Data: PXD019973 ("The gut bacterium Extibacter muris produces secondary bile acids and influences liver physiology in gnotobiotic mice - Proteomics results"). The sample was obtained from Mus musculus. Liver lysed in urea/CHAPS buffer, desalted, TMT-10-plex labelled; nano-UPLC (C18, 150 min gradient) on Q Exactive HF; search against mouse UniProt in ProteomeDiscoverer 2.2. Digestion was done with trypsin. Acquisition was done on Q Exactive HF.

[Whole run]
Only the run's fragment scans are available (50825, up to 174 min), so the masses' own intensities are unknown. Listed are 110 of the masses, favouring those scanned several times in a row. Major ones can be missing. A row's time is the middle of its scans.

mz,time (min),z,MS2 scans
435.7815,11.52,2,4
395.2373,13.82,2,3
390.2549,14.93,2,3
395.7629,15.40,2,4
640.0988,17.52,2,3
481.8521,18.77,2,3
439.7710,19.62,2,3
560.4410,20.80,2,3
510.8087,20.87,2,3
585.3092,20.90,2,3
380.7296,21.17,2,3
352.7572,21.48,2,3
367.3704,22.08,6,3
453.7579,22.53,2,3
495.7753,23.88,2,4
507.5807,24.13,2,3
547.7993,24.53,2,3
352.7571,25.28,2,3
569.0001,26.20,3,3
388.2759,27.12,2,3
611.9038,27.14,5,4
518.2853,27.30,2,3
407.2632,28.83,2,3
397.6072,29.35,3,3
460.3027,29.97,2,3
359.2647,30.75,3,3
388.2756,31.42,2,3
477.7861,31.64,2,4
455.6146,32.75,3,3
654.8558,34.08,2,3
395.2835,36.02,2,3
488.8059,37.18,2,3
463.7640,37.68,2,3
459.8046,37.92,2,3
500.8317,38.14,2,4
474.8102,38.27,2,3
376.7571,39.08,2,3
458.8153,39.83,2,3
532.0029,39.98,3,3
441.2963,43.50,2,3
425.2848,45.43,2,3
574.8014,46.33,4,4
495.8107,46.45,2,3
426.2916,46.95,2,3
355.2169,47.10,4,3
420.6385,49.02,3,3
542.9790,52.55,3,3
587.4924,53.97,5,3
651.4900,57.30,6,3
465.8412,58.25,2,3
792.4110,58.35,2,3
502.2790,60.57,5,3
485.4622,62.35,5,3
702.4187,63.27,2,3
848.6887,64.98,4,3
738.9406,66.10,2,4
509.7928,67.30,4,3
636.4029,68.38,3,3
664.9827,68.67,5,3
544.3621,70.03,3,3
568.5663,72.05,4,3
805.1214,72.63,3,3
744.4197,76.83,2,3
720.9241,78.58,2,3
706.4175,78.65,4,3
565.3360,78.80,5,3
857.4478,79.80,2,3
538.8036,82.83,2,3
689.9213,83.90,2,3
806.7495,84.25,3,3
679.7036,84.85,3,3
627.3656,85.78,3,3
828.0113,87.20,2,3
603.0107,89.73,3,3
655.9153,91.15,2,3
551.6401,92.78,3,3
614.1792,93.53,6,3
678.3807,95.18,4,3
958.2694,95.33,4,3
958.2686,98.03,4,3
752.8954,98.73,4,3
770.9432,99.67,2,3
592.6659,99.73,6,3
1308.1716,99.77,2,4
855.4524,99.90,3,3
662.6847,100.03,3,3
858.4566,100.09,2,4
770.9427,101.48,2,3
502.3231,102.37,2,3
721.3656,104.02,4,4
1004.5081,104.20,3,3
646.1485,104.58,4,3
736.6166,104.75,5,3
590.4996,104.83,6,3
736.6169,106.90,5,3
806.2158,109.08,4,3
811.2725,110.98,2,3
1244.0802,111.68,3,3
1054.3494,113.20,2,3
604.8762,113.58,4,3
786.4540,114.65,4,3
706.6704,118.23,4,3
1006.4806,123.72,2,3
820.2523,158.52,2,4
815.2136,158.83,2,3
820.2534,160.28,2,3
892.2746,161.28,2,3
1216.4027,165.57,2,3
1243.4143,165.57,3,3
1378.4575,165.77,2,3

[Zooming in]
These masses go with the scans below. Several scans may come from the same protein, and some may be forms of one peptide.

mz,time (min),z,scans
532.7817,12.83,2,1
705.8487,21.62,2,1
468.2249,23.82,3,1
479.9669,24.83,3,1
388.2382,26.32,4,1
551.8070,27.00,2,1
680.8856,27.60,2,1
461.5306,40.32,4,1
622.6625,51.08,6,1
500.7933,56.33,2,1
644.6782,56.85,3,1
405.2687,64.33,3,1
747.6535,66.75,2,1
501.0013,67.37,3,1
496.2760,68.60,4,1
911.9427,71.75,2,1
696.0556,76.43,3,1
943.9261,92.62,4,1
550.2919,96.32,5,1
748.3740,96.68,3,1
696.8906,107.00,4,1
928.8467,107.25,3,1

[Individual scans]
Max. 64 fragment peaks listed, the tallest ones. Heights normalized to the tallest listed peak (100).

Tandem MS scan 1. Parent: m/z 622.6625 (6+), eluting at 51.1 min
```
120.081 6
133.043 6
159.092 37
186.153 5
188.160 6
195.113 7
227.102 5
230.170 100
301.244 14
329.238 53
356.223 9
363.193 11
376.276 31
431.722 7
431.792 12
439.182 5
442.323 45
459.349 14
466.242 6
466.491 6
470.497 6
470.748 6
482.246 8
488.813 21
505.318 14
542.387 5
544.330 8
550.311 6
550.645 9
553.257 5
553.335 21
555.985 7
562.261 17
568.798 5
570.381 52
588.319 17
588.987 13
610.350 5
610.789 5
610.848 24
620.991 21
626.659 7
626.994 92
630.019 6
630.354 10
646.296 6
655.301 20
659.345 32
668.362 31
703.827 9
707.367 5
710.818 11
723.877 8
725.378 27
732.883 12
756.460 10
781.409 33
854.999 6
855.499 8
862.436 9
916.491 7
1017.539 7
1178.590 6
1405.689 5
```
Assignment: [TMT6plex]-VIQWC[Carbamidomethyl]THHK[TMT6plex]DDPPPPEDDENK[TMT6plex]EK[TMT6plex] - high
Source protein: S-phase kinase-associated protein 1 (Skp1, Q9WTX5)
Fragment assignments: 376.28 [y_1+] | 505.32 [y_2+] | 431.79 [y_3++] | 488.81 [y_4++] | 553.34 [y_5++] | 610.85 [y_6++] | 668.36 [y_7++] | 732.88 [y_8++] | 781.41 [y_9++] | 329.24 [b_1+] | 442.32 [b_2+] | 570.38 [b_3+] | 756.46 [b_4+] | 916.49 [b_5+] | 1017.54 [b_6+] | 550.31 [b_9+++] | 626.99 [b_11+++] | 659.35 [b_12+++] | 544.33 [y_5-H2O++] | 723.88 [y_8-H2O++] | 568.80 [b_7-H2O++] | 301.24 [a_1+] | 542.39 [a_3+] | 195.11 [internal PP] | 227.10 [internal PE] | 439.18 [internal PPED] | 588.32 [internal K[TMT6plex]DD] | 610.35 [internal HK[TMT6plex]D] | 725.38 [internal HK[TMT6plex]DD] | 133.04 [immonium C(cam)] | 159.09 [immonium W] | 230.17 [cleaved tag] | 550.65 [b_9+++ isotope]

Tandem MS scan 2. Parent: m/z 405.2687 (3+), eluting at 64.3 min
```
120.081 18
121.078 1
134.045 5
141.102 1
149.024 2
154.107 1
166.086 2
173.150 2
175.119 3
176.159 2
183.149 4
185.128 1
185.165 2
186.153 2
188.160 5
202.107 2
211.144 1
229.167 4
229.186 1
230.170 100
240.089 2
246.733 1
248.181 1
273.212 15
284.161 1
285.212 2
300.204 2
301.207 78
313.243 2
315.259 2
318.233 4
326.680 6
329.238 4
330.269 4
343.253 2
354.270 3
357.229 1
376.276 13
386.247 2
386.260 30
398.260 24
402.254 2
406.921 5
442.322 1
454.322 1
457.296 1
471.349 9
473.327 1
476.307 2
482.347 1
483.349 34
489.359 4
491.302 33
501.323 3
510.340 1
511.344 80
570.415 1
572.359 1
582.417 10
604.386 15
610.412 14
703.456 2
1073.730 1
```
Assignment: [TMT6plex]-APLVLK[TMT6plex]D - high
Source protein: Parkinson disease protein 7 homolog (Park7, Q99LX0)
Fragment assignments: 134.05 [y_1+] | 491.30 [y_2+] | 604.39 [y_3+] | 703.46 [y_4+] | 457.30 [y_6++] | 301.21 [b_1+] | 398.26 [b_2+] | 511.34 [b_3+] | 610.41 [b_4+] | 273.21 [a_1+] | 483.35 [a_3+] | 582.42 [a_4+] | 183.15 [internal PL-CO] | 211.14 [internal PL] | 471.35 [internal LK[TMT6plex]] | 570.42 [internal VLK[TMT6plex]] | 230.17 [cleaved tag]

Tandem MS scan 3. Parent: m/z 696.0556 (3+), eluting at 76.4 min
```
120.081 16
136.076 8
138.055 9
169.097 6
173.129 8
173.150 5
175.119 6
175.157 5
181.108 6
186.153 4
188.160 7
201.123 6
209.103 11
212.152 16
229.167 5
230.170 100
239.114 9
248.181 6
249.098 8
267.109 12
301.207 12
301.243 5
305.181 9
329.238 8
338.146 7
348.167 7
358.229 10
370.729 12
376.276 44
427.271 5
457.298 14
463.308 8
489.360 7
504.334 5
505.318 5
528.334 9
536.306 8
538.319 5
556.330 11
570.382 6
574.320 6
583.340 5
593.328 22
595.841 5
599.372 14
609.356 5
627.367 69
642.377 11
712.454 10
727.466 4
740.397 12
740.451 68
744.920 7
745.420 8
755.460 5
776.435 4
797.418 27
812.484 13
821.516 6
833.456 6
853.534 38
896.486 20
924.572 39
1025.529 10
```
Assignment: [TMT6plex]-AGPTALLAHEVGFGC[Carbamidomethyl]K[TMT6plex] - high
Source protein: Parkinson disease protein 7 homolog (Park7, Q99LX0)
Fragment assignments: 376.28 [y_1+] | 536.31 [y_2+] | 593.33 [y_3+] | 740.40 [y_4+] | 797.42 [y_5+] | 896.49 [y_6+] | 1025.53 [y_7+] | 301.21 [b_1+] | 358.23 [b_2+] | 556.33 [b_4+] | 627.37 [b_5+] | 740.45 [b_6+] | 853.53 [b_7+] | 924.57 [b_8+] | 595.84 [b_10++] | 538.32 [b_4-H2O+] | 609.36 [b_5-H2O+] | 528.33 [a_4+] | 599.37 [a_5+] | 712.45 [a_6+] | 181.11 [internal AH-CO] | 209.10 [internal AH] | 239.11 [internal HE-CO] | 249.10 [internal HE-H2O] | 267.11 [internal HE] | 338.15 [internal AHE] | 120.08 [immonium F] | 230.17 [cleaved tag]

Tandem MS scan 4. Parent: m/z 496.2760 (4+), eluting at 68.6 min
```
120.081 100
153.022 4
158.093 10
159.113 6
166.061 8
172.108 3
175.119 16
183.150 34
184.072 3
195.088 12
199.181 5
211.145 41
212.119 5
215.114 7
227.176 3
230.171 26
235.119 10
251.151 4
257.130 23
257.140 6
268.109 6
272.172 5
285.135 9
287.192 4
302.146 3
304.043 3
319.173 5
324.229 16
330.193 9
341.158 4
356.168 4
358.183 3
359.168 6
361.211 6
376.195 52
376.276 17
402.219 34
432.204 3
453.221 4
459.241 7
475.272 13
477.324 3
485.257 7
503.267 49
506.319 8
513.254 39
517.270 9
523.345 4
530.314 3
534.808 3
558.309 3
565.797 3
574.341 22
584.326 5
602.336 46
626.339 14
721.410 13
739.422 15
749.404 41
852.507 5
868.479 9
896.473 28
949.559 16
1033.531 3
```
Assignment: [TMT6plex]-GDTVFFHPLLIHGSGR - high
Source protein: Phytanoyl-CoA dioxygenase, peroxisomal (Phyh, O35386)
Fragment assignments: 175.12 [y_1+] | 319.17 [y_3+] | 376.20 [y_4+] | 513.25 [y_5+] | 257.13 [y_5++] | 626.34 [y_6+] | 739.42 [y_7+] | 852.51 [y_8+] | 949.56 [y_9+] | 287.19 [b_1+] | 402.22 [b_2+] | 503.27 [b_3+] | 602.34 [b_4+] | 749.40 [b_5+] | 896.47 [b_6+] | 1033.53 [b_7+] | 517.27 [b_7++] | 565.80 [b_8++] | 584.33 [b_14+++] | 158.09 [y_1-NH3+] | 215.11 [y_2-NH3+] | 302.15 [y_3-NH3+] | 358.18 [y_4-H2O+] | 359.17 [y_4-NH3+] | 721.41 [y_7-H2O+] | 361.21 [y_7-H2O++] | 534.81 [y_10-H2O++] | 485.26 [b_3-H2O+] | 475.27 [a_3+] | 574.34 [a_4+] | 868.48 [a_6+] | 183.15 [internal PL-CO] | 195.09 [internal HG] | 199.18 [internal LL-CO] | 211.15 [internal PL] | 227.18 [internal LL] | 235.12 [internal HP] | 251.15 [internal IH] | 257.14 [internal FH-CO] | 285.14 [internal FH] | 324.23 [internal PLL] | 432.20 [internal FFH] | 120.08 [immonium F] | 230.17 [cleaved tag]

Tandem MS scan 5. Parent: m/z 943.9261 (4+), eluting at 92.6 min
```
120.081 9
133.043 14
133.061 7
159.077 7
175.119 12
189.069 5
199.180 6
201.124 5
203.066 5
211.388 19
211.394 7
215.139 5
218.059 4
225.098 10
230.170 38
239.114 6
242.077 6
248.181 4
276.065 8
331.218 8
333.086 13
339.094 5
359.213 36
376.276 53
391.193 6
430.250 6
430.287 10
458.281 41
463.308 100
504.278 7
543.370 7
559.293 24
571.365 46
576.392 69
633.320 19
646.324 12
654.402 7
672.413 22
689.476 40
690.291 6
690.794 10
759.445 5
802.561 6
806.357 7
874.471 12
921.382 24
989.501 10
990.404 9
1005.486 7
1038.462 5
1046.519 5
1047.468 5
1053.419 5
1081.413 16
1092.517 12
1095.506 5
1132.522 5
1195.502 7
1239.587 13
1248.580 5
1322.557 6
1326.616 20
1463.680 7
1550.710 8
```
Assignment: [TMT6plex]-EVITSDDGSDC[Carbamidomethyl]GDATELDISHSFSGSLDELSER - high
Source protein: Fibrinogen alpha chain (Fga, E9PV24)
Fragment assignments: 175.12 [y_1+] | 391.19 [y_3+] | 504.28 [y_4+] | 633.32 [y_5+] | 1005.49 [y_9+] | 1092.52 [y_10+] | 1239.59 [y_11+] | 1326.62 [y_12+] | 1463.68 [y_13+] | 1550.71 [y_14+] | 359.21 [b_1+] | 458.28 [b_2+] | 571.37 [b_3+] | 672.41 [b_4+] | 759.45 [b_5+] | 874.47 [b_6+] | 989.50 [b_7+] | 1046.52 [b_8+] | 1248.58 [b_10+] | 654.40 [b_4-H2O+] | 331.22 [a_1+] | 430.29 [a_2+] | 543.37 [a_3+] | 333.09 [internal DC[Carbamidomethyl]G] | 120.08 [immonium F] | 133.04 [immonium C(cam)] | 230.17 [cleaved tag]

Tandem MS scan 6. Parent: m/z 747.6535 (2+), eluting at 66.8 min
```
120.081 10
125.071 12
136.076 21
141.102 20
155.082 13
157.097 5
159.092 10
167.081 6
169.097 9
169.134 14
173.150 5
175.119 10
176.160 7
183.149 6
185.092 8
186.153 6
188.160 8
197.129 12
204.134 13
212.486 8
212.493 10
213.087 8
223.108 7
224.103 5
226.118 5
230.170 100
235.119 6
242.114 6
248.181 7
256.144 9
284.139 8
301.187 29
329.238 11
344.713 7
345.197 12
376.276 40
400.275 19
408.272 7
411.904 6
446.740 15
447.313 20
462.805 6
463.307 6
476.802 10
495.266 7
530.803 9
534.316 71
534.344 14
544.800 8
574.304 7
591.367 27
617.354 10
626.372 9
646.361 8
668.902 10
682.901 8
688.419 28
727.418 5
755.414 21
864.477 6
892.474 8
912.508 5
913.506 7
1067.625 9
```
Assignment: not identified

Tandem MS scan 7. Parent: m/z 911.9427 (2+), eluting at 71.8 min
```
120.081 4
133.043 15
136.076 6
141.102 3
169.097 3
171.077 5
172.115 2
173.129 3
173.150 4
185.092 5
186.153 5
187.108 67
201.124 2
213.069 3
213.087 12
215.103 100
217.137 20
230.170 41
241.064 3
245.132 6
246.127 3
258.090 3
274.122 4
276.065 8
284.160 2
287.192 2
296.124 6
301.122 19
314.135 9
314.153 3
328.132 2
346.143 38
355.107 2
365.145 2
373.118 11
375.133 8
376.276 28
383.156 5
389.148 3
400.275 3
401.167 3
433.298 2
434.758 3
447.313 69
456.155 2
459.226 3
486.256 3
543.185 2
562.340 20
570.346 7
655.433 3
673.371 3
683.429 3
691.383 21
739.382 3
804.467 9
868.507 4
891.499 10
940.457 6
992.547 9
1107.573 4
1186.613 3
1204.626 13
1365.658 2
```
Assignment: DVMIC[Carbamidomethyl]PDTSLEDAK[TMT6plex] - high
Source protein: Parkinson disease protein 7 homolog (Park7, Q99LX0)
Fragment assignments: 376.28 [y_1+] | 447.31 [y_2+] | 562.34 [y_3+] | 691.38 [y_4+] | 804.47 [y_5+] | 891.50 [y_6+] | 992.55 [y_7+] | 1107.57 [y_8+] | 1204.63 [y_9+] | 215.10 [b_2+] | 346.14 [b_3+] | 459.23 [b_4+] | 673.37 [y_4-H2O+] | 1186.61 [y_9-H2O+] | 328.13 [b_3-H2O+] | 187.11 [a_2+] | 173.13 [internal SL-CO] | 185.09 [internal PD-CO] | 201.12 [internal SL] | 213.09 [internal PD] | 217.14 [internal MI-CO] | 245.13 [internal MI] | 246.13 [internal IC[Carbamidomethyl]-CO] | 258.09 [internal C[Carbamidomethyl]P] | 274.12 [internal IC[Carbamidomethyl]] | 296.12 [internal PDT-H2O] | 314.14 [internal PDT] | 373.12 [internal C[Carbamidomethyl]PD] | 401.17 [internal PDTS] | 133.04 [immonium C(cam)] | 230.17 [cleaved tag]

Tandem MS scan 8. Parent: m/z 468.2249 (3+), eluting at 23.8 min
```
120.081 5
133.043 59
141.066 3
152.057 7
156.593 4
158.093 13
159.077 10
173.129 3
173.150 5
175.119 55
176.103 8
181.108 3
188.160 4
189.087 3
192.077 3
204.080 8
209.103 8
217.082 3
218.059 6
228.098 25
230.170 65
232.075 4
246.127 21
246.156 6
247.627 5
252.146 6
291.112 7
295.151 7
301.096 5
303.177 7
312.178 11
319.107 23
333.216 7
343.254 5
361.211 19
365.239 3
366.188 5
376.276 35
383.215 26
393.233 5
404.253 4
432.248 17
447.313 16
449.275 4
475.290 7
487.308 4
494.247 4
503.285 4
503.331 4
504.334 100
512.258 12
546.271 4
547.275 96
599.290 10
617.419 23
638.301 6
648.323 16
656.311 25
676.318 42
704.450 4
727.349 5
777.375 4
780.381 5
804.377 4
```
Assignment: [TMT6plex]-MADEAGSEAHR - high
Source protein: Fibrinogen alpha chain (Fga, E9PV24)
Fragment assignments: 175.12 [y_1+] | 312.18 [y_2+] | 156.59 [y_2++] | 383.22 [y_3+] | 512.26 [y_4+] | 599.29 [y_5+] | 656.31 [y_6+] | 727.35 [y_7+] | 361.21 [b_1+] | 432.25 [b_2+] | 547.28 [b_3+] | 676.32 [b_4+] | 804.38 [b_6+] | 158.09 [y_1-NH3+] | 295.15 [y_2-NH3+] | 366.19 [y_3-NH3+] | 494.25 [y_4-H2O+] | 247.63 [y_4-H2O++] | 638.30 [y_6-H2O+] | 333.22 [a_1+] | 404.25 [a_2+] | 648.32 [a_4+] | 181.11 [internal AH-CO] | 189.09 [internal SE-CO] | 209.10 [internal AH] | 217.08 [internal SE] | 230.17 [cleaved tag]

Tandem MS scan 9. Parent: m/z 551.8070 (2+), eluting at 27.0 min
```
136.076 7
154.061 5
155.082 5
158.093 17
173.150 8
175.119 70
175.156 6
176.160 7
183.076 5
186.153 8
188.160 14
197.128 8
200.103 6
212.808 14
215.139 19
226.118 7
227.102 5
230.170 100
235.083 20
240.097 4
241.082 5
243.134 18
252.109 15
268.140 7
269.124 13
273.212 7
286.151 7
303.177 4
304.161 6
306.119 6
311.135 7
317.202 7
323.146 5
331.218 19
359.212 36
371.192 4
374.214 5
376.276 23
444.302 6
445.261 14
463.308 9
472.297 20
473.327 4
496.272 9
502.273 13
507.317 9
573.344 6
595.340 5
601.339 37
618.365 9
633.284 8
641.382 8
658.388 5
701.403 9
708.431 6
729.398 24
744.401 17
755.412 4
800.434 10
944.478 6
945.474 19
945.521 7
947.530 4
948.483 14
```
Assignment: [TMT6plex]-ELEQAQR - high
Source protein: a variant or close relative of Cingulin-like protein 1 (Cgnl1, Q6AW69)
Fragment assignments: 175.12 [y_1+] | 303.18 [y_2+] | 374.21 [y_3+] | 502.27 [y_4+] | 744.40 [y_6+] | 359.21 [b_1+] | 472.30 [b_2+] | 601.34 [b_3+] | 729.40 [b_4+] | 800.43 [b_5+] | 158.09 [y_1-NH3+] | 286.15 [y_2-NH3+] | 331.22 [a_1+] | 444.30 [a_2+] | 573.34 [a_3+] | 701.40 [a_4+] | 371.19 [internal LEQ] | 230.17 [cleaved tag]

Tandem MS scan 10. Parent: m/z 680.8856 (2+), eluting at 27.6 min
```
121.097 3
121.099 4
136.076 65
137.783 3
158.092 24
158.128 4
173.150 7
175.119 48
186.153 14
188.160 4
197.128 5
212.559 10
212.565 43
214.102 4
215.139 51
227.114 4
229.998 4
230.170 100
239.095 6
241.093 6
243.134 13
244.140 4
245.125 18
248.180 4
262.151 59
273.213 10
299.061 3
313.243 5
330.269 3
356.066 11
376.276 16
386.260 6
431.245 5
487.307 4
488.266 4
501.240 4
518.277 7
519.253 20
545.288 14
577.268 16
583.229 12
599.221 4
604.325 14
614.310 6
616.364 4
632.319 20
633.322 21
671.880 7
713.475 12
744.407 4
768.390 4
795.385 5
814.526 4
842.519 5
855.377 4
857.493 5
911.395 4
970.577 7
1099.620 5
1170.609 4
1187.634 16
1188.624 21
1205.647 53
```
Assignment: EILK[TMT6plex]EQESR - high
Source protein: Parkinson disease protein 7 homolog (Park7, Q99LX0)
Fragment assignments: 175.12 [y_1+] | 262.15 [y_2+] | 519.25 [y_4+] | 616.36 [y_8++] | 243.13 [b_2+] | 713.48 [b_4+] | 842.52 [b_5+] | 970.58 [b_6+] | 1099.62 [b_7+] | 158.09 [y_1-NH3+] | 244.14 [y_2-H2O+] | 245.13 [y_2-NH3+] | 501.24 [y_4-H2O+] | 215.14 [a_2+] | 814.53 [a_5+] | 671.88 [p-H2O++] | 744.41 [internal K[TMT6plex]EQE] | 230.17 [cleaved tag]

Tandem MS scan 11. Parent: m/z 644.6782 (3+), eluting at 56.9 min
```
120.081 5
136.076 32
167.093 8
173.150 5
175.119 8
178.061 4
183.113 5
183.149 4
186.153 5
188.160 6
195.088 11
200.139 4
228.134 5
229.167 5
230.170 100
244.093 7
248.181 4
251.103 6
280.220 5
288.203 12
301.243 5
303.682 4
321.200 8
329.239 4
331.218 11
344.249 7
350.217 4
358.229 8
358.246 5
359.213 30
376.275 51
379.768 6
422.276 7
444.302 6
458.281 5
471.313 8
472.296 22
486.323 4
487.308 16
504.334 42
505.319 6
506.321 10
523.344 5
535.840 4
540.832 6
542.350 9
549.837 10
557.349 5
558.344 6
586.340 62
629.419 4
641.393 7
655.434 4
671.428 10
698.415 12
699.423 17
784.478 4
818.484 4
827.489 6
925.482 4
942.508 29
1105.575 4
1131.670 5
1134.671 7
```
Assignment: [TMT6plex]-EINLQDYEGHQK[TMT6plex] - high
Source protein: Fibrinogen alpha chain (Fga, E9PV24)
Fragment assignments: 376.28 [y_1+] | 504.33 [y_2+] | 641.39 [y_3+] | 321.20 [y_3++] | 698.42 [y_4+] | 359.21 [b_1+] | 472.30 [b_2+] | 586.34 [b_3+] | 699.42 [b_4+] | 827.49 [b_5+] | 942.51 [b_6+] | 1105.58 [b_7+] | 486.32 [y_2-H2O+] | 487.31 [y_2-NH3+] | 925.48 [b_6-NH3+] | 331.22 [a_1+] | 444.30 [a_2+] | 558.34 [a_3+] | 671.43 [a_4+] | 167.09 [internal GH-CO] | 195.09 [internal GH] | 200.14 [internal IN-CO] | 228.13 [internal IN] | 244.09 [internal QD] | 136.08 [immonium Y] | 230.17 [cleaved tag]

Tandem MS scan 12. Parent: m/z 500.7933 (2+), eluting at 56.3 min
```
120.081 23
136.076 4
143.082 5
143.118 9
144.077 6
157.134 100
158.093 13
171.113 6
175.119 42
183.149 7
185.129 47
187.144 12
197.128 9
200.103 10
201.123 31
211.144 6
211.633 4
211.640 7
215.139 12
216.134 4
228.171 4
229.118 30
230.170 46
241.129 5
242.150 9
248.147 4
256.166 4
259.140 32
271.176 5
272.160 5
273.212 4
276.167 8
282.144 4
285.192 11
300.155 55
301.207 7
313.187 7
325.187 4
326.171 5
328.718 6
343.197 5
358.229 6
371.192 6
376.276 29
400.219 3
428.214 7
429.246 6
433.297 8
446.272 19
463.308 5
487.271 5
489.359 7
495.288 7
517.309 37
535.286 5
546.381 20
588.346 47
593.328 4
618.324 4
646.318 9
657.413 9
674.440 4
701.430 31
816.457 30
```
Assignment: unassigned

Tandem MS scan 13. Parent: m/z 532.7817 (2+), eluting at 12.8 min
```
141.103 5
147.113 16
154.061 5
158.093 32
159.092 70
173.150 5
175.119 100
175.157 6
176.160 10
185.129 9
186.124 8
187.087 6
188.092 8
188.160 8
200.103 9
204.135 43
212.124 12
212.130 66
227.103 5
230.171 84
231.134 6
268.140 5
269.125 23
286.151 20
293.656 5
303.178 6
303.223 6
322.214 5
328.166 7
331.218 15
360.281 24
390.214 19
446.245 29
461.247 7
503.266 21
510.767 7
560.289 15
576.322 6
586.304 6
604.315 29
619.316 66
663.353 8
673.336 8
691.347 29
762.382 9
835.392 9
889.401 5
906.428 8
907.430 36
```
Assignment: [TMT6plex]-TDGTSAQR - high
Source protein: Sorting nexin-9 (Snx9, Q91VH2)
Fragment assignments: 175.12 [y_1+] | 303.18 [y_2+] | 461.25 [y_4+] | 619.32 [y_6+] | 331.22 [b_1+] | 446.25 [b_2+] | 503.27 [b_3+] | 604.32 [b_4+] | 691.35 [b_5+] | 762.38 [b_6+] | 158.09 [y_1-NH3+] | 286.15 [y_2-NH3+] | 586.30 [b_4-H2O+] | 673.34 [b_5-H2O+] | 303.22 [a_1+] | 576.32 [a_4+] | 663.35 [a_5+] | 200.10 [internal AQ] | 230.17 [cleaved tag]

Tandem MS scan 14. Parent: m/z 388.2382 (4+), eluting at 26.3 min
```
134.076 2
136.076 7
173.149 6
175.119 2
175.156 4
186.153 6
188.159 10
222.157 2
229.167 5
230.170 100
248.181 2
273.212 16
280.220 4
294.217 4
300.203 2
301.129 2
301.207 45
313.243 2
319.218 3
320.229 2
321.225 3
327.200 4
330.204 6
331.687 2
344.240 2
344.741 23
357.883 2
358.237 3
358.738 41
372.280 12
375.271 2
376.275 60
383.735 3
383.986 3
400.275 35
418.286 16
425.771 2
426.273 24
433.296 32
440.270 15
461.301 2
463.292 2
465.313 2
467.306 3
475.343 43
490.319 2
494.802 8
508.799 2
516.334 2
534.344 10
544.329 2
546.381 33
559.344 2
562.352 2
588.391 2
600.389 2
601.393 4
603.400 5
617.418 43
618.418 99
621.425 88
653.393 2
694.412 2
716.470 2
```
Assignment: [TMT6plex]-K[TMT6plex]EYHTGK[TMT6plex] - high
Source protein: Fibrinogen alpha chain (Fga, E9PV24)
Fragment assignments: 376.28 [y_1+] | 433.30 [y_2+] | 534.34 [y_3+] | 294.22 [b_1++] | 716.47 [b_2+] | 358.74 [b_2++] | 440.27 [b_3++] | 508.80 [b_4++] | 516.33 [y_3-H2O+] | 653.39 [y_4-H2O+] | 327.20 [y_4-H2O++] | 383.74 [p-H2O++++] | 136.08 [immonium Y] | 230.17 [cleaved tag] | 383.99 [p-H2O++++ isotope]

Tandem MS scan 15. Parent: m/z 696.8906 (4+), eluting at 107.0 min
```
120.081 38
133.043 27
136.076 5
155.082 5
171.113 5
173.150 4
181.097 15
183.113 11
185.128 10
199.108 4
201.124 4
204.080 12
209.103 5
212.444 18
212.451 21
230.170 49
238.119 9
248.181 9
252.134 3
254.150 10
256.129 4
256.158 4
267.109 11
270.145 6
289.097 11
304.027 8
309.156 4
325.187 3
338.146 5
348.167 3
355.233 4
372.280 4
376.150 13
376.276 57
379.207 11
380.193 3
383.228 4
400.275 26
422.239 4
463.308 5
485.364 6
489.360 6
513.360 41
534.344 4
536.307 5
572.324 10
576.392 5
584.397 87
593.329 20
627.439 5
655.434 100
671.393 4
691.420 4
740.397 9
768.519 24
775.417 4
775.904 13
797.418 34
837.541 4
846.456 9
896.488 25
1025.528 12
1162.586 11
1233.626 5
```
Compared with scan 3, this peptide measures about 698.39 Da heavier. Recurring here: scan 3's y_1+, y_2+, y_3+, y_4+, y_5+, y_6+ and y_7+.
Assignment: [TMT6plex]-GLIAAIC[Carbamidomethyl]AGPTALLAHEVGFGC[Carbamidomethyl]K[TMT6plex] - high
Source protein: Parkinson disease protein 7 homolog (Park7, Q99LX0)
Fragment assignments: 376.28 [y_1+] | 536.31 [y_2+] | 593.33 [y_3+] | 740.40 [y_4+] | 797.42 [y_5+] | 896.49 [y_6+] | 1025.53 [y_7+] | 1162.59 [y_8+] | 1233.63 [y_9+] | 400.28 [b_2+] | 513.36 [b_3+] | 584.40 [b_4+] | 655.43 [b_5+] | 768.52 [b_6+] | 372.28 [a_2+] | 485.36 [a_3+] | 627.44 [a_5+] | 155.08 [internal GP] | 171.11 [internal PT-CO] | 181.10 [internal PT-H2O] | 185.13 [internal IA] | 199.11 [internal PT] | 209.10 [internal AH] | 238.12 [internal GPT-H2O] | 252.13 [internal PTA-H2O] | 256.13 [internal GPT] | 267.11 [internal HE] | 270.15 [internal PTA] | 289.10 [internal C[Carbamidomethyl]AG] | 338.15 [internal AHE] | 383.23 [internal PTAL] | 120.08 [immonium F] | 133.04 [immonium C(cam)] | 230.17 [cleaved tag]

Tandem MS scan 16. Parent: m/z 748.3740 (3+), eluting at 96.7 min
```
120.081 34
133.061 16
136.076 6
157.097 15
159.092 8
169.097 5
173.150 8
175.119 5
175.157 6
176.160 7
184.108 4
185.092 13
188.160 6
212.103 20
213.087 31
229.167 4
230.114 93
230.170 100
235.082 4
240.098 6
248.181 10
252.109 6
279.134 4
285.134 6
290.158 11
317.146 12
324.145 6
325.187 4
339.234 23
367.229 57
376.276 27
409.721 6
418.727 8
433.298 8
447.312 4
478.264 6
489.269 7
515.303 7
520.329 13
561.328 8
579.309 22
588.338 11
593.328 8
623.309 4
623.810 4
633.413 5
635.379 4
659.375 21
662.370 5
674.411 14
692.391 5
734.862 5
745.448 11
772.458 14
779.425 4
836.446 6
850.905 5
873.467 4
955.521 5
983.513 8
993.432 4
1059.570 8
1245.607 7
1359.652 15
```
Assignment: [TMT6plex]-HPDLSGFFDNHFGLISPN - high
Source protein: Fibrinogen alpha chain (Fga, E9PV24)
Fragment assignments: 133.06 [y_1+] | 230.11 [y_2+] | 317.15 [y_3+] | 367.23 [b_1+] | 579.31 [b_3+] | 290.16 [b_3++] | 692.39 [b_4+] | 779.43 [b_5+] | 836.45 [b_6+] | 418.73 [b_6++] | 983.51 [b_7+] | 1245.61 [b_9+] | 623.31 [b_9++] | 1359.65 [b_10+] | 850.91 [b_13++] | 212.10 [y_2-H2O+] | 213.09 [y_2-NH3+] | 409.72 [b_6-H2O++] | 339.23 [a_1+] | 955.52 [a_7+] | 157.10 [internal SP-CO] | 185.09 [internal SP] | 252.11 [internal NH] | 285.13 [internal HF] | 120.08 [immonium F] | 230.17 [cleaved tag] | 623.81 [b_9++ isotope]

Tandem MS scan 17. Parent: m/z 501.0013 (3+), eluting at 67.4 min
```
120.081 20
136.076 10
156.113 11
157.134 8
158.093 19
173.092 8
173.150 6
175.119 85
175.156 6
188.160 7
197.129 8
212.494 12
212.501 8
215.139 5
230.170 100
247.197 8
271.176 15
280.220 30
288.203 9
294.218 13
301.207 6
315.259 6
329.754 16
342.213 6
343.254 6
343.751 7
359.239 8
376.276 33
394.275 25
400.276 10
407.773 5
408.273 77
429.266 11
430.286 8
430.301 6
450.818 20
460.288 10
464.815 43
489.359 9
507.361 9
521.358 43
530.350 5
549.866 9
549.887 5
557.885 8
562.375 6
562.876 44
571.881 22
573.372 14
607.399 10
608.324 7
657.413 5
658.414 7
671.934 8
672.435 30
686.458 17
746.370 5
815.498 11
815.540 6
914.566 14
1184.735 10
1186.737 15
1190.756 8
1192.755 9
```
Assignment: [TMT6plex]-K[TMT6plex]VEILTALR - high
Source protein: Protein LZIC (Lzic, Q8K3C3)
Fragment assignments: 175.12 [y_1+] | 288.20 [y_2+] | 359.24 [y_3+] | 460.29 [y_4+] | 573.37 [y_5+] | 686.46 [y_6+] | 815.50 [y_7+] | 914.57 [y_8+] | 294.22 [b_1++] | 343.75 [b_2++] | 815.54 [b_3+] | 408.27 [b_3++] | 464.82 [b_4++] | 521.36 [b_5++] | 571.88 [b_6++] | 607.40 [b_7++] | 158.09 [y_1-NH3+] | 271.18 [y_2-NH3+] | 342.21 [y_3-NH3+] | 562.88 [b_6-H2O++] | 173.09 [internal TA] | 197.13 [internal LT-H2O] | 215.14 [internal LT] | 230.17 [cleaved tag]

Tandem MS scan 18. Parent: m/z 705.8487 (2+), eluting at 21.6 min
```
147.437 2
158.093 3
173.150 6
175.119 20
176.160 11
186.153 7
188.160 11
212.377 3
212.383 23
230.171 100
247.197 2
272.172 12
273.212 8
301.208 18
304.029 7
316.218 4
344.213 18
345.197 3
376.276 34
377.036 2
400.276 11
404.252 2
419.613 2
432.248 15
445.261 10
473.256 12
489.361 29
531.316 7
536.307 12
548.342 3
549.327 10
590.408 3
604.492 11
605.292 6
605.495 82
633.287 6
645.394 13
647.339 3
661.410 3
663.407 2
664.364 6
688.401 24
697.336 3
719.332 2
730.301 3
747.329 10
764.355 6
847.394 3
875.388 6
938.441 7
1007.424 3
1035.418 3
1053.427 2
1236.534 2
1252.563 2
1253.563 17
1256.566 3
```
Assignment: [TMT6plex]-NEC[Carbamidomethyl]NQC[Carbamidomethyl]K[TMT6plex] - high
Source protein: RNA-binding protein FUS (Fus, P56959)
Fragment assignments: 376.28 [y_1+] | 536.31 [y_2+] | 664.36 [y_3+] | 938.44 [y_5+] | 344.21 [b_1+] | 473.26 [b_2+] | 633.29 [b_3+] | 747.33 [b_4+] | 875.39 [b_5+] | 1035.42 [b_6+] | 647.34 [y_3-NH3+] | 730.30 [b_4-NH3+] | 316.22 [a_1+] | 445.26 [a_2+] | 605.29 [a_3+] | 719.33 [a_4+] | 847.39 [a_5+] | 1007.42 [a_6+] | 697.34 [p-NH3++] | 230.17 [cleaved tag]

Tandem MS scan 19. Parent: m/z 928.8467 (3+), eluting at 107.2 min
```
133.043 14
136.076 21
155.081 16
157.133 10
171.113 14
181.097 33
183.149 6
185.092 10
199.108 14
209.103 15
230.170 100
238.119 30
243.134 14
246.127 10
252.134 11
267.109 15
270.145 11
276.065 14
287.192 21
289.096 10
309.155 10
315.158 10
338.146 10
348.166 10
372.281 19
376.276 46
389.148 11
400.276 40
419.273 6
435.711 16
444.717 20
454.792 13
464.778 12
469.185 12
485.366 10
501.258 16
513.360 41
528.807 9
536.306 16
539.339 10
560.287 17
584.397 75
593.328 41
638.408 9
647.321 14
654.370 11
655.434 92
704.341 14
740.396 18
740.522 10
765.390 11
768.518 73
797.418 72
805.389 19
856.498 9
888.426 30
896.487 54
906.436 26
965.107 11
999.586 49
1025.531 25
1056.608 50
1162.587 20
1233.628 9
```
The same neutral mass as scan 15, in a different charge state and at about the same time. Recurring here: that scan's y_2+, y_3+, y_4+, y_5+, y_6+, y_7+, y_8+ and y_9+.
Assignment: [TMT6plex]-GLIAAIC[Carbamidomethyl]AGPTALLAHEVGFGC[Carbamidomethyl]K[TMT6plex] - high
Source protein: Parkinson disease protein 7 homolog (Park7, Q99LX0)
Fragment assignments: 376.28 [y_1+] | 536.31 [y_2+] | 593.33 [y_3+] | 740.40 [y_4+] | 797.42 [y_5+] | 896.49 [y_6+] | 1025.53 [y_7+] | 1162.59 [y_8+] | 1233.63 [y_9+] | 287.19 [b_1+] | 400.28 [b_2+] | 513.36 [b_3+] | 584.40 [b_4+] | 655.43 [b_5+] | 768.52 [b_6+] | 999.59 [b_8+] | 1056.61 [b_9+] | 372.28 [a_2+] | 485.37 [a_3+] | 740.52 [a_6+] | 155.08 [internal GP] | 171.11 [internal PT-CO] | 181.10 [internal PT-H2O] | 199.11 [internal PT] | 209.10 [internal AH] | 252.13 [internal PTA-H2O] | 267.11 [internal HE] | 270.15 [internal PTA] | 289.10 [internal C[Carbamidomethyl]AG] | 338.15 [internal AHE] | 133.04 [immonium C(cam)] | 230.17 [cleaved tag]

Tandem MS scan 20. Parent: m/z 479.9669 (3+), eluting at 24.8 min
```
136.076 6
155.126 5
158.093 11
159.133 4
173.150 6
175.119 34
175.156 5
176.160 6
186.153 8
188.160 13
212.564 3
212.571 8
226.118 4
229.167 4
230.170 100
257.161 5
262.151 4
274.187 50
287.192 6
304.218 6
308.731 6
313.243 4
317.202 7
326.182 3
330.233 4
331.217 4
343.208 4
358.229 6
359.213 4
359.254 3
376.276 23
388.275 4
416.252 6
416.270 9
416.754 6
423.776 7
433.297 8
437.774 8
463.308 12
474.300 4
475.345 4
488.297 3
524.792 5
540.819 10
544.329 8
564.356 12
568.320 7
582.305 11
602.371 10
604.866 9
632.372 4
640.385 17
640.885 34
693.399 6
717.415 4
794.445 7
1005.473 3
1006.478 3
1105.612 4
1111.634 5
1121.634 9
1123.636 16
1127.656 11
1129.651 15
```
Assignment: [TMT6plex]-GK[TMT6plex]TETSK[TMT6plex] - fairly high
Source protein: Protein LZIC (Lzic, Q8K3C3)
Fragment assignments: 376.28 [y_1+] | 463.31 [y_2+] | 564.36 [y_3+] | 693.40 [y_4+] | 794.45 [y_5+] | 287.19 [b_1+] | 437.77 [b_4++] | 488.30 [b_5++] | 230.17 [cleaved tag]

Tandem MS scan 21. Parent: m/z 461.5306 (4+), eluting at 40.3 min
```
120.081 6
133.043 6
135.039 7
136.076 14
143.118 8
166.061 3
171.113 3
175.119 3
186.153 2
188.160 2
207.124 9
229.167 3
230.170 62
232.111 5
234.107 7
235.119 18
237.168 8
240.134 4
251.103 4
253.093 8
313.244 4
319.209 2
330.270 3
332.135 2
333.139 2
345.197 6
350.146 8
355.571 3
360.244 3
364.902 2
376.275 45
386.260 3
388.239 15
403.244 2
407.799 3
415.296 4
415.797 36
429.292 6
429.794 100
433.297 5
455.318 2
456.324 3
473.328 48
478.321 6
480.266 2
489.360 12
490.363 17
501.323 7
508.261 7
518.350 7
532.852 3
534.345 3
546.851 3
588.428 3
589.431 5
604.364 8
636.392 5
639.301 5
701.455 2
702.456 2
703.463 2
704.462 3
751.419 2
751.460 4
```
Assignment: [TMT6plex]-GTLK[TMT6plex]PHDYPK[TMT6plex] - high
Source protein: Phytanoyl-CoA dioxygenase, peroxisomal (Phyh, O35386)
Fragment assignments: 376.28 [y_1+] | 473.33 [y_2+] | 237.17 [y_2++] | 636.39 [y_3+] | 751.42 [y_4+] | 388.24 [b_2+] | 501.32 [b_3+] | 429.79 [b_4++] | 478.32 [b_5++] | 546.85 [b_6++] | 364.90 [b_6+++] | 604.36 [b_7++] | 403.24 [b_7+++] | 455.32 [y_2-H2O+] | 360.24 [a_2+] | 207.12 [internal PH-CO] | 235.12 [internal PH] | 253.09 [internal HD] | 350.15 [internal PHD] | 136.08 [immonium Y] | 230.17 [cleaved tag]

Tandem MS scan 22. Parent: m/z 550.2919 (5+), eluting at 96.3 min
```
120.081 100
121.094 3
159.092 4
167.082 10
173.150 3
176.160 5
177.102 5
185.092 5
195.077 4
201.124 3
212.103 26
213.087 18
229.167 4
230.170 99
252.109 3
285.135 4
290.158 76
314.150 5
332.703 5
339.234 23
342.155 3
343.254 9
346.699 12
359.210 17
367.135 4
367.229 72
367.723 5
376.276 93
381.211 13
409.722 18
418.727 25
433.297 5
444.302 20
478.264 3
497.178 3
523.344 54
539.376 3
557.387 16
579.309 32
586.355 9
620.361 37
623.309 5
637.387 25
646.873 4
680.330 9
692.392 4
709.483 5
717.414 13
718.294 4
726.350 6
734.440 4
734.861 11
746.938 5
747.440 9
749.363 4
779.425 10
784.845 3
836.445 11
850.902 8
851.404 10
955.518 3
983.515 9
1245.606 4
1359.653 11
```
Relative to scan 16, the neutral mass is about 504.32 Da heavier. Shared peaks include scan 16's b_5+, b_6+, b_6++, b_7+, b_9+, b_9++, b_10+ and b_13++. Moved by the same mass: that scan's y_1+ to 637.39 (y_3+ here), y_2+ to 734.44 (y_4+ here).
Assignment: [TMT6plex]-HPDLSGFFDNHFGLISPNFK[TMT6plex] - high
Source protein: Fibrinogen alpha chain (Fga, E9PV24)
Fragment assignments: 376.28 [y_1+] | 523.34 [y_2+] | 637.39 [y_3+] | 734.44 [y_4+] | 367.72 [y_4++] | 367.23 [b_1+] | 579.31 [b_3+] | 290.16 [b_3++] | 692.39 [b_4+] | 346.70 [b_4++] | 779.43 [b_5+] | 836.45 [b_6+] | 418.73 [b_6++] | 983.52 [b_7+] | 1245.61 [b_9+] | 623.31 [b_9++] | 1359.65 [b_10+] | 680.33 [b_10++] | 850.90 [b_13++] | 620.36 [y_3-NH3+] | 717.41 [y_4-NH3+] | 359.21 [y_4-NH3++] | 381.21 [b_5-H2O++] | 409.72 [b_6-H2O++] | 339.23 [a_1+] | 955.52 [a_7+] | 167.08 [internal SP-H2O] | 185.09 [internal SP] | 201.12 [internal LS] | 212.10 [internal PN] | 213.09 [internal PD] | 252.11 [internal NH] | 285.14 [internal HF] | 342.16 [internal HFG] | 367.14 [internal DNH] | 120.08 [immonium F] | 230.17 [cleaved tag] | 851.40 [b_13++ isotope]

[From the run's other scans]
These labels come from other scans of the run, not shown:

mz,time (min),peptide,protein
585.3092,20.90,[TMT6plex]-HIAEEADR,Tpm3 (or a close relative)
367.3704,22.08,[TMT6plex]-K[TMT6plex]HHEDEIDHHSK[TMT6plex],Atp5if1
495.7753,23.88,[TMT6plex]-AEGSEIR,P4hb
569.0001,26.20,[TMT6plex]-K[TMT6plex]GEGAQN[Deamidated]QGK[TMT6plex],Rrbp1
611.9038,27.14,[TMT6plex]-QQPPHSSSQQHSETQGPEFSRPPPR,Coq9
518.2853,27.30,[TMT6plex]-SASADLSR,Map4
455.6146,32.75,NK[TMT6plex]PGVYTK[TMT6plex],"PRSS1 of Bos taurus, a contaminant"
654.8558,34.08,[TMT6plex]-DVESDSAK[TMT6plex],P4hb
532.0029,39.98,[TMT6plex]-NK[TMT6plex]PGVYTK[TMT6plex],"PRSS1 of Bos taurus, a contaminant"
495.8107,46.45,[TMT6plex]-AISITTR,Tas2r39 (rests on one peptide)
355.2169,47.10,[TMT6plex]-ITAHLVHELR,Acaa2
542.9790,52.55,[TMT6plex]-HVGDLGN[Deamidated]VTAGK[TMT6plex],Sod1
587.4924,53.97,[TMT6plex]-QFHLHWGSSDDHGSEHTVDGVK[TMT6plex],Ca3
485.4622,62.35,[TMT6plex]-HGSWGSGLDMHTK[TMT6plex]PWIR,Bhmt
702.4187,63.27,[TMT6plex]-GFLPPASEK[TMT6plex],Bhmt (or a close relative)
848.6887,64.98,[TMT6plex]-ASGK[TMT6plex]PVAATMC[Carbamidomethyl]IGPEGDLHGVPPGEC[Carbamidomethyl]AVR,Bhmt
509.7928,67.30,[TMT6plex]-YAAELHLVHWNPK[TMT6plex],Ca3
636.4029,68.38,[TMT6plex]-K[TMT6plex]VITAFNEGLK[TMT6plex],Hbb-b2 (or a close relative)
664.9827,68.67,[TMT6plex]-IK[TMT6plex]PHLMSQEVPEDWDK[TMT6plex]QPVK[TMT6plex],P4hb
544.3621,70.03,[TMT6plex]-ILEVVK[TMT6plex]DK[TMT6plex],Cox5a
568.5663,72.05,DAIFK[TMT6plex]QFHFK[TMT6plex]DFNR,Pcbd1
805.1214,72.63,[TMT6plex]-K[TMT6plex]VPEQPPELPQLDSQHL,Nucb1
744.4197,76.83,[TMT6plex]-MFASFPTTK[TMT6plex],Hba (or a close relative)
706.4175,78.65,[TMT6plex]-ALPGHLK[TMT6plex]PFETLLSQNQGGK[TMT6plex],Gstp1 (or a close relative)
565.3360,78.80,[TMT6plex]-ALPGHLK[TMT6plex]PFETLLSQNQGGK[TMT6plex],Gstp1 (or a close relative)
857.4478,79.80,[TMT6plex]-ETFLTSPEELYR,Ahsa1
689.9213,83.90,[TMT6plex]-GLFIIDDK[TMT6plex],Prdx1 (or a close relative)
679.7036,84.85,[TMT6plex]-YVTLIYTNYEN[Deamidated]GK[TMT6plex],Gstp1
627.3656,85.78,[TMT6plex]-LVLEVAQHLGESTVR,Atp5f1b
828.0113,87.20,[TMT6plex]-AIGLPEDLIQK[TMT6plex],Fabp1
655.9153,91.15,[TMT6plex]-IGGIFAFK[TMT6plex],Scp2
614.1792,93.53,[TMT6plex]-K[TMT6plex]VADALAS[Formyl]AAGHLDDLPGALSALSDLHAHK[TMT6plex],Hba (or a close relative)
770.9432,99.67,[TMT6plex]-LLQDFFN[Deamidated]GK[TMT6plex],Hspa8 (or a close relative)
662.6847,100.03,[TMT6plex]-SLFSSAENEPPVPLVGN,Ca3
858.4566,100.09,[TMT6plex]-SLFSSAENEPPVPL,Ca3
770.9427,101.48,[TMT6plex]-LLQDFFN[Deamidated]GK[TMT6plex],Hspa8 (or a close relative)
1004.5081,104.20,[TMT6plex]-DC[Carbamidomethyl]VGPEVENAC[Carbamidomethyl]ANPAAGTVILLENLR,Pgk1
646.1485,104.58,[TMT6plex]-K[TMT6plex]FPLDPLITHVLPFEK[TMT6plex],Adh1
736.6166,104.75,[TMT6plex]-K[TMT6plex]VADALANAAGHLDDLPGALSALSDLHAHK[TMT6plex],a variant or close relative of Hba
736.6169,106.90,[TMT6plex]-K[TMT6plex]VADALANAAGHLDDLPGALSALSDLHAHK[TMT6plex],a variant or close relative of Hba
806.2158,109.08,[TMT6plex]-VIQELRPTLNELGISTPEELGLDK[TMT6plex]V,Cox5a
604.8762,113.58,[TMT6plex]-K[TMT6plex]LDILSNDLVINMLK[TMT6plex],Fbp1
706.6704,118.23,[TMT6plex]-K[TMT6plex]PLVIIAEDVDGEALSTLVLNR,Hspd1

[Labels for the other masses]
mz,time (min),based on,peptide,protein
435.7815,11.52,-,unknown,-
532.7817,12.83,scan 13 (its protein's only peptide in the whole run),[TMT6plex]-TDGTSAQR,Snx9 (rests on one peptide)
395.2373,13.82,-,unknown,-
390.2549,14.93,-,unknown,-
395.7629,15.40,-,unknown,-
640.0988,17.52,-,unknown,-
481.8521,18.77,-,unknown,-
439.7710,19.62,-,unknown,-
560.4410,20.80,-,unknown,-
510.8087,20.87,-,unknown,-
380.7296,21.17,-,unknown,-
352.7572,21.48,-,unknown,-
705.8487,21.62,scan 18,[TMT6plex]-NEC[Carbamidomethyl]NQC[Carbamidomethyl]K[TMT6plex],Fus
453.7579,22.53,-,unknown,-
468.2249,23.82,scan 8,[TMT6plex]-MADEAGSEAHR,Fga
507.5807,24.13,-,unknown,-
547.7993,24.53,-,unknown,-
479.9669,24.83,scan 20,[TMT6plex]-GK[TMT6plex]TETSK[TMT6plex],Lzic
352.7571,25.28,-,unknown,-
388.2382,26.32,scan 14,[TMT6plex]-K[TMT6plex]EYHTGK[TMT6plex],Fga
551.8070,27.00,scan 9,[TMT6plex]-ELEQAQR,a variant or close relative of Cgnl1
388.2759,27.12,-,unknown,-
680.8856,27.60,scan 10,EILK[TMT6plex]EQESR,Park7
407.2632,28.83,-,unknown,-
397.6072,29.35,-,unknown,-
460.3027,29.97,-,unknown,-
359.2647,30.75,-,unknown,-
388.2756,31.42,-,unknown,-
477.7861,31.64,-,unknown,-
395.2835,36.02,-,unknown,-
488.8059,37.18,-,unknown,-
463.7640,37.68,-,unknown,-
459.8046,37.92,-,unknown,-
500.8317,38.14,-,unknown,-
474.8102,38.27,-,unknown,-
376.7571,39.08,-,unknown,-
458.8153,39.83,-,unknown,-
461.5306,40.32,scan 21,[TMT6plex]-GTLK[TMT6plex]PHDYPK[TMT6plex],Phyh
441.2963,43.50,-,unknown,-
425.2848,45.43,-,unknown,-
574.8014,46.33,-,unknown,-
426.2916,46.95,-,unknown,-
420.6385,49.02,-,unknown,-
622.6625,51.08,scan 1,[TMT6plex]-VIQWC[Carbamidomethyl]THHK[TMT6plex]DDPPPPEDDENK[TMT6plex]EK[TMT6plex],Skp1
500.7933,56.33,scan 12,unknown,-
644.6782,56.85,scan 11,[TMT6plex]-EINLQDYEGHQK[TMT6plex],Fga
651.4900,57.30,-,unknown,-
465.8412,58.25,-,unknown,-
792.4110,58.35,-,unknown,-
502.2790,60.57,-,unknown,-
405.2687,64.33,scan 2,[TMT6plex]-APLVLK[TMT6plex]D,Park7
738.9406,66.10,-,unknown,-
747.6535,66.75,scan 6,unknown,-
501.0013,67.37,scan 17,[TMT6plex]-K[TMT6plex]VEILTALR,Lzic
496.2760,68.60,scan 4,[TMT6plex]-GDTVFFHPLLIHGSGR,Phyh
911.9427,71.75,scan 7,DVMIC[Carbamidomethyl]PDTSLEDAK[TMT6plex],Park7
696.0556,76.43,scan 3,[TMT6plex]-AGPTALLAHEVGFGC[Carbamidomethyl]K[TMT6plex],Park7
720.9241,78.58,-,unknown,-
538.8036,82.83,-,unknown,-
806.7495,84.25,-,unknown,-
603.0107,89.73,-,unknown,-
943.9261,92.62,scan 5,[TMT6plex]-EVITSDDGSDC[Carbamidomethyl]GDATELDISHSFSGSLDELSER,Fga
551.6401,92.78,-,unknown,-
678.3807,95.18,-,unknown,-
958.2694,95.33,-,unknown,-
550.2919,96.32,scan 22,[TMT6plex]-HPDLSGFFDNHFGLISPNFK[TMT6plex],Fga
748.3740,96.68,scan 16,[TMT6plex]-HPDLSGFFDNHFGLISPN,Fga
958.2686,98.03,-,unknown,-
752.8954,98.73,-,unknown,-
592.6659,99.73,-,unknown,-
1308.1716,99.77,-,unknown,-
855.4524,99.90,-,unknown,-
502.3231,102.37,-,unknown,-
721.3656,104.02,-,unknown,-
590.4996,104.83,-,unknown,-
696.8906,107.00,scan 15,[TMT6plex]-GLIAAIC[Carbamidomethyl]AGPTALLAHEVGFGC[Carbamidomethyl]K[TMT6plex],Park7
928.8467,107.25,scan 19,[TMT6plex]-GLIAAIC[Carbamidomethyl]AGPTALLAHEVGFGC[Carbamidomethyl]K[TMT6plex],Park7
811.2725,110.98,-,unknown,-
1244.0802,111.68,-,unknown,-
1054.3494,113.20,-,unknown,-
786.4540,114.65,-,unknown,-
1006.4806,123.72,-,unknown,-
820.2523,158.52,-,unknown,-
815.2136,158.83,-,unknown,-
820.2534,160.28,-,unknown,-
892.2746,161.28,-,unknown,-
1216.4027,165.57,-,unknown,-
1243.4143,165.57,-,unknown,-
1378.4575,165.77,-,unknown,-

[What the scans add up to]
- Scans 2, 3, 7, 10, 15 and 19: 5 peptides of Parkinson disease protein 7 homolog (Park7, Q99LX0). These scans cover residues 49-62, 90-98, 100-122 and 183-189 of its 189 residues.
- Scans 4 and 21: 2 peptides of Phytanoyl-CoA dioxygenase, peroxisomal (Phyh, O35386). These scans cover residues 215-224 and 253-268 of its 338 residues.
- Scans 5, 8, 11, 14, 16 and 22: 6 peptides of Fibrinogen alpha chain (Fga, E9PV24). These scans cover residues 192-203, 373-379, 428-480 and 525-535 of its 789 residues.
- Scans 17 and 20: 2 peptides of Protein LZIC (Lzic, Q8K3C3). These scans cover residues 5-11 and 131-139 of its 190 residues.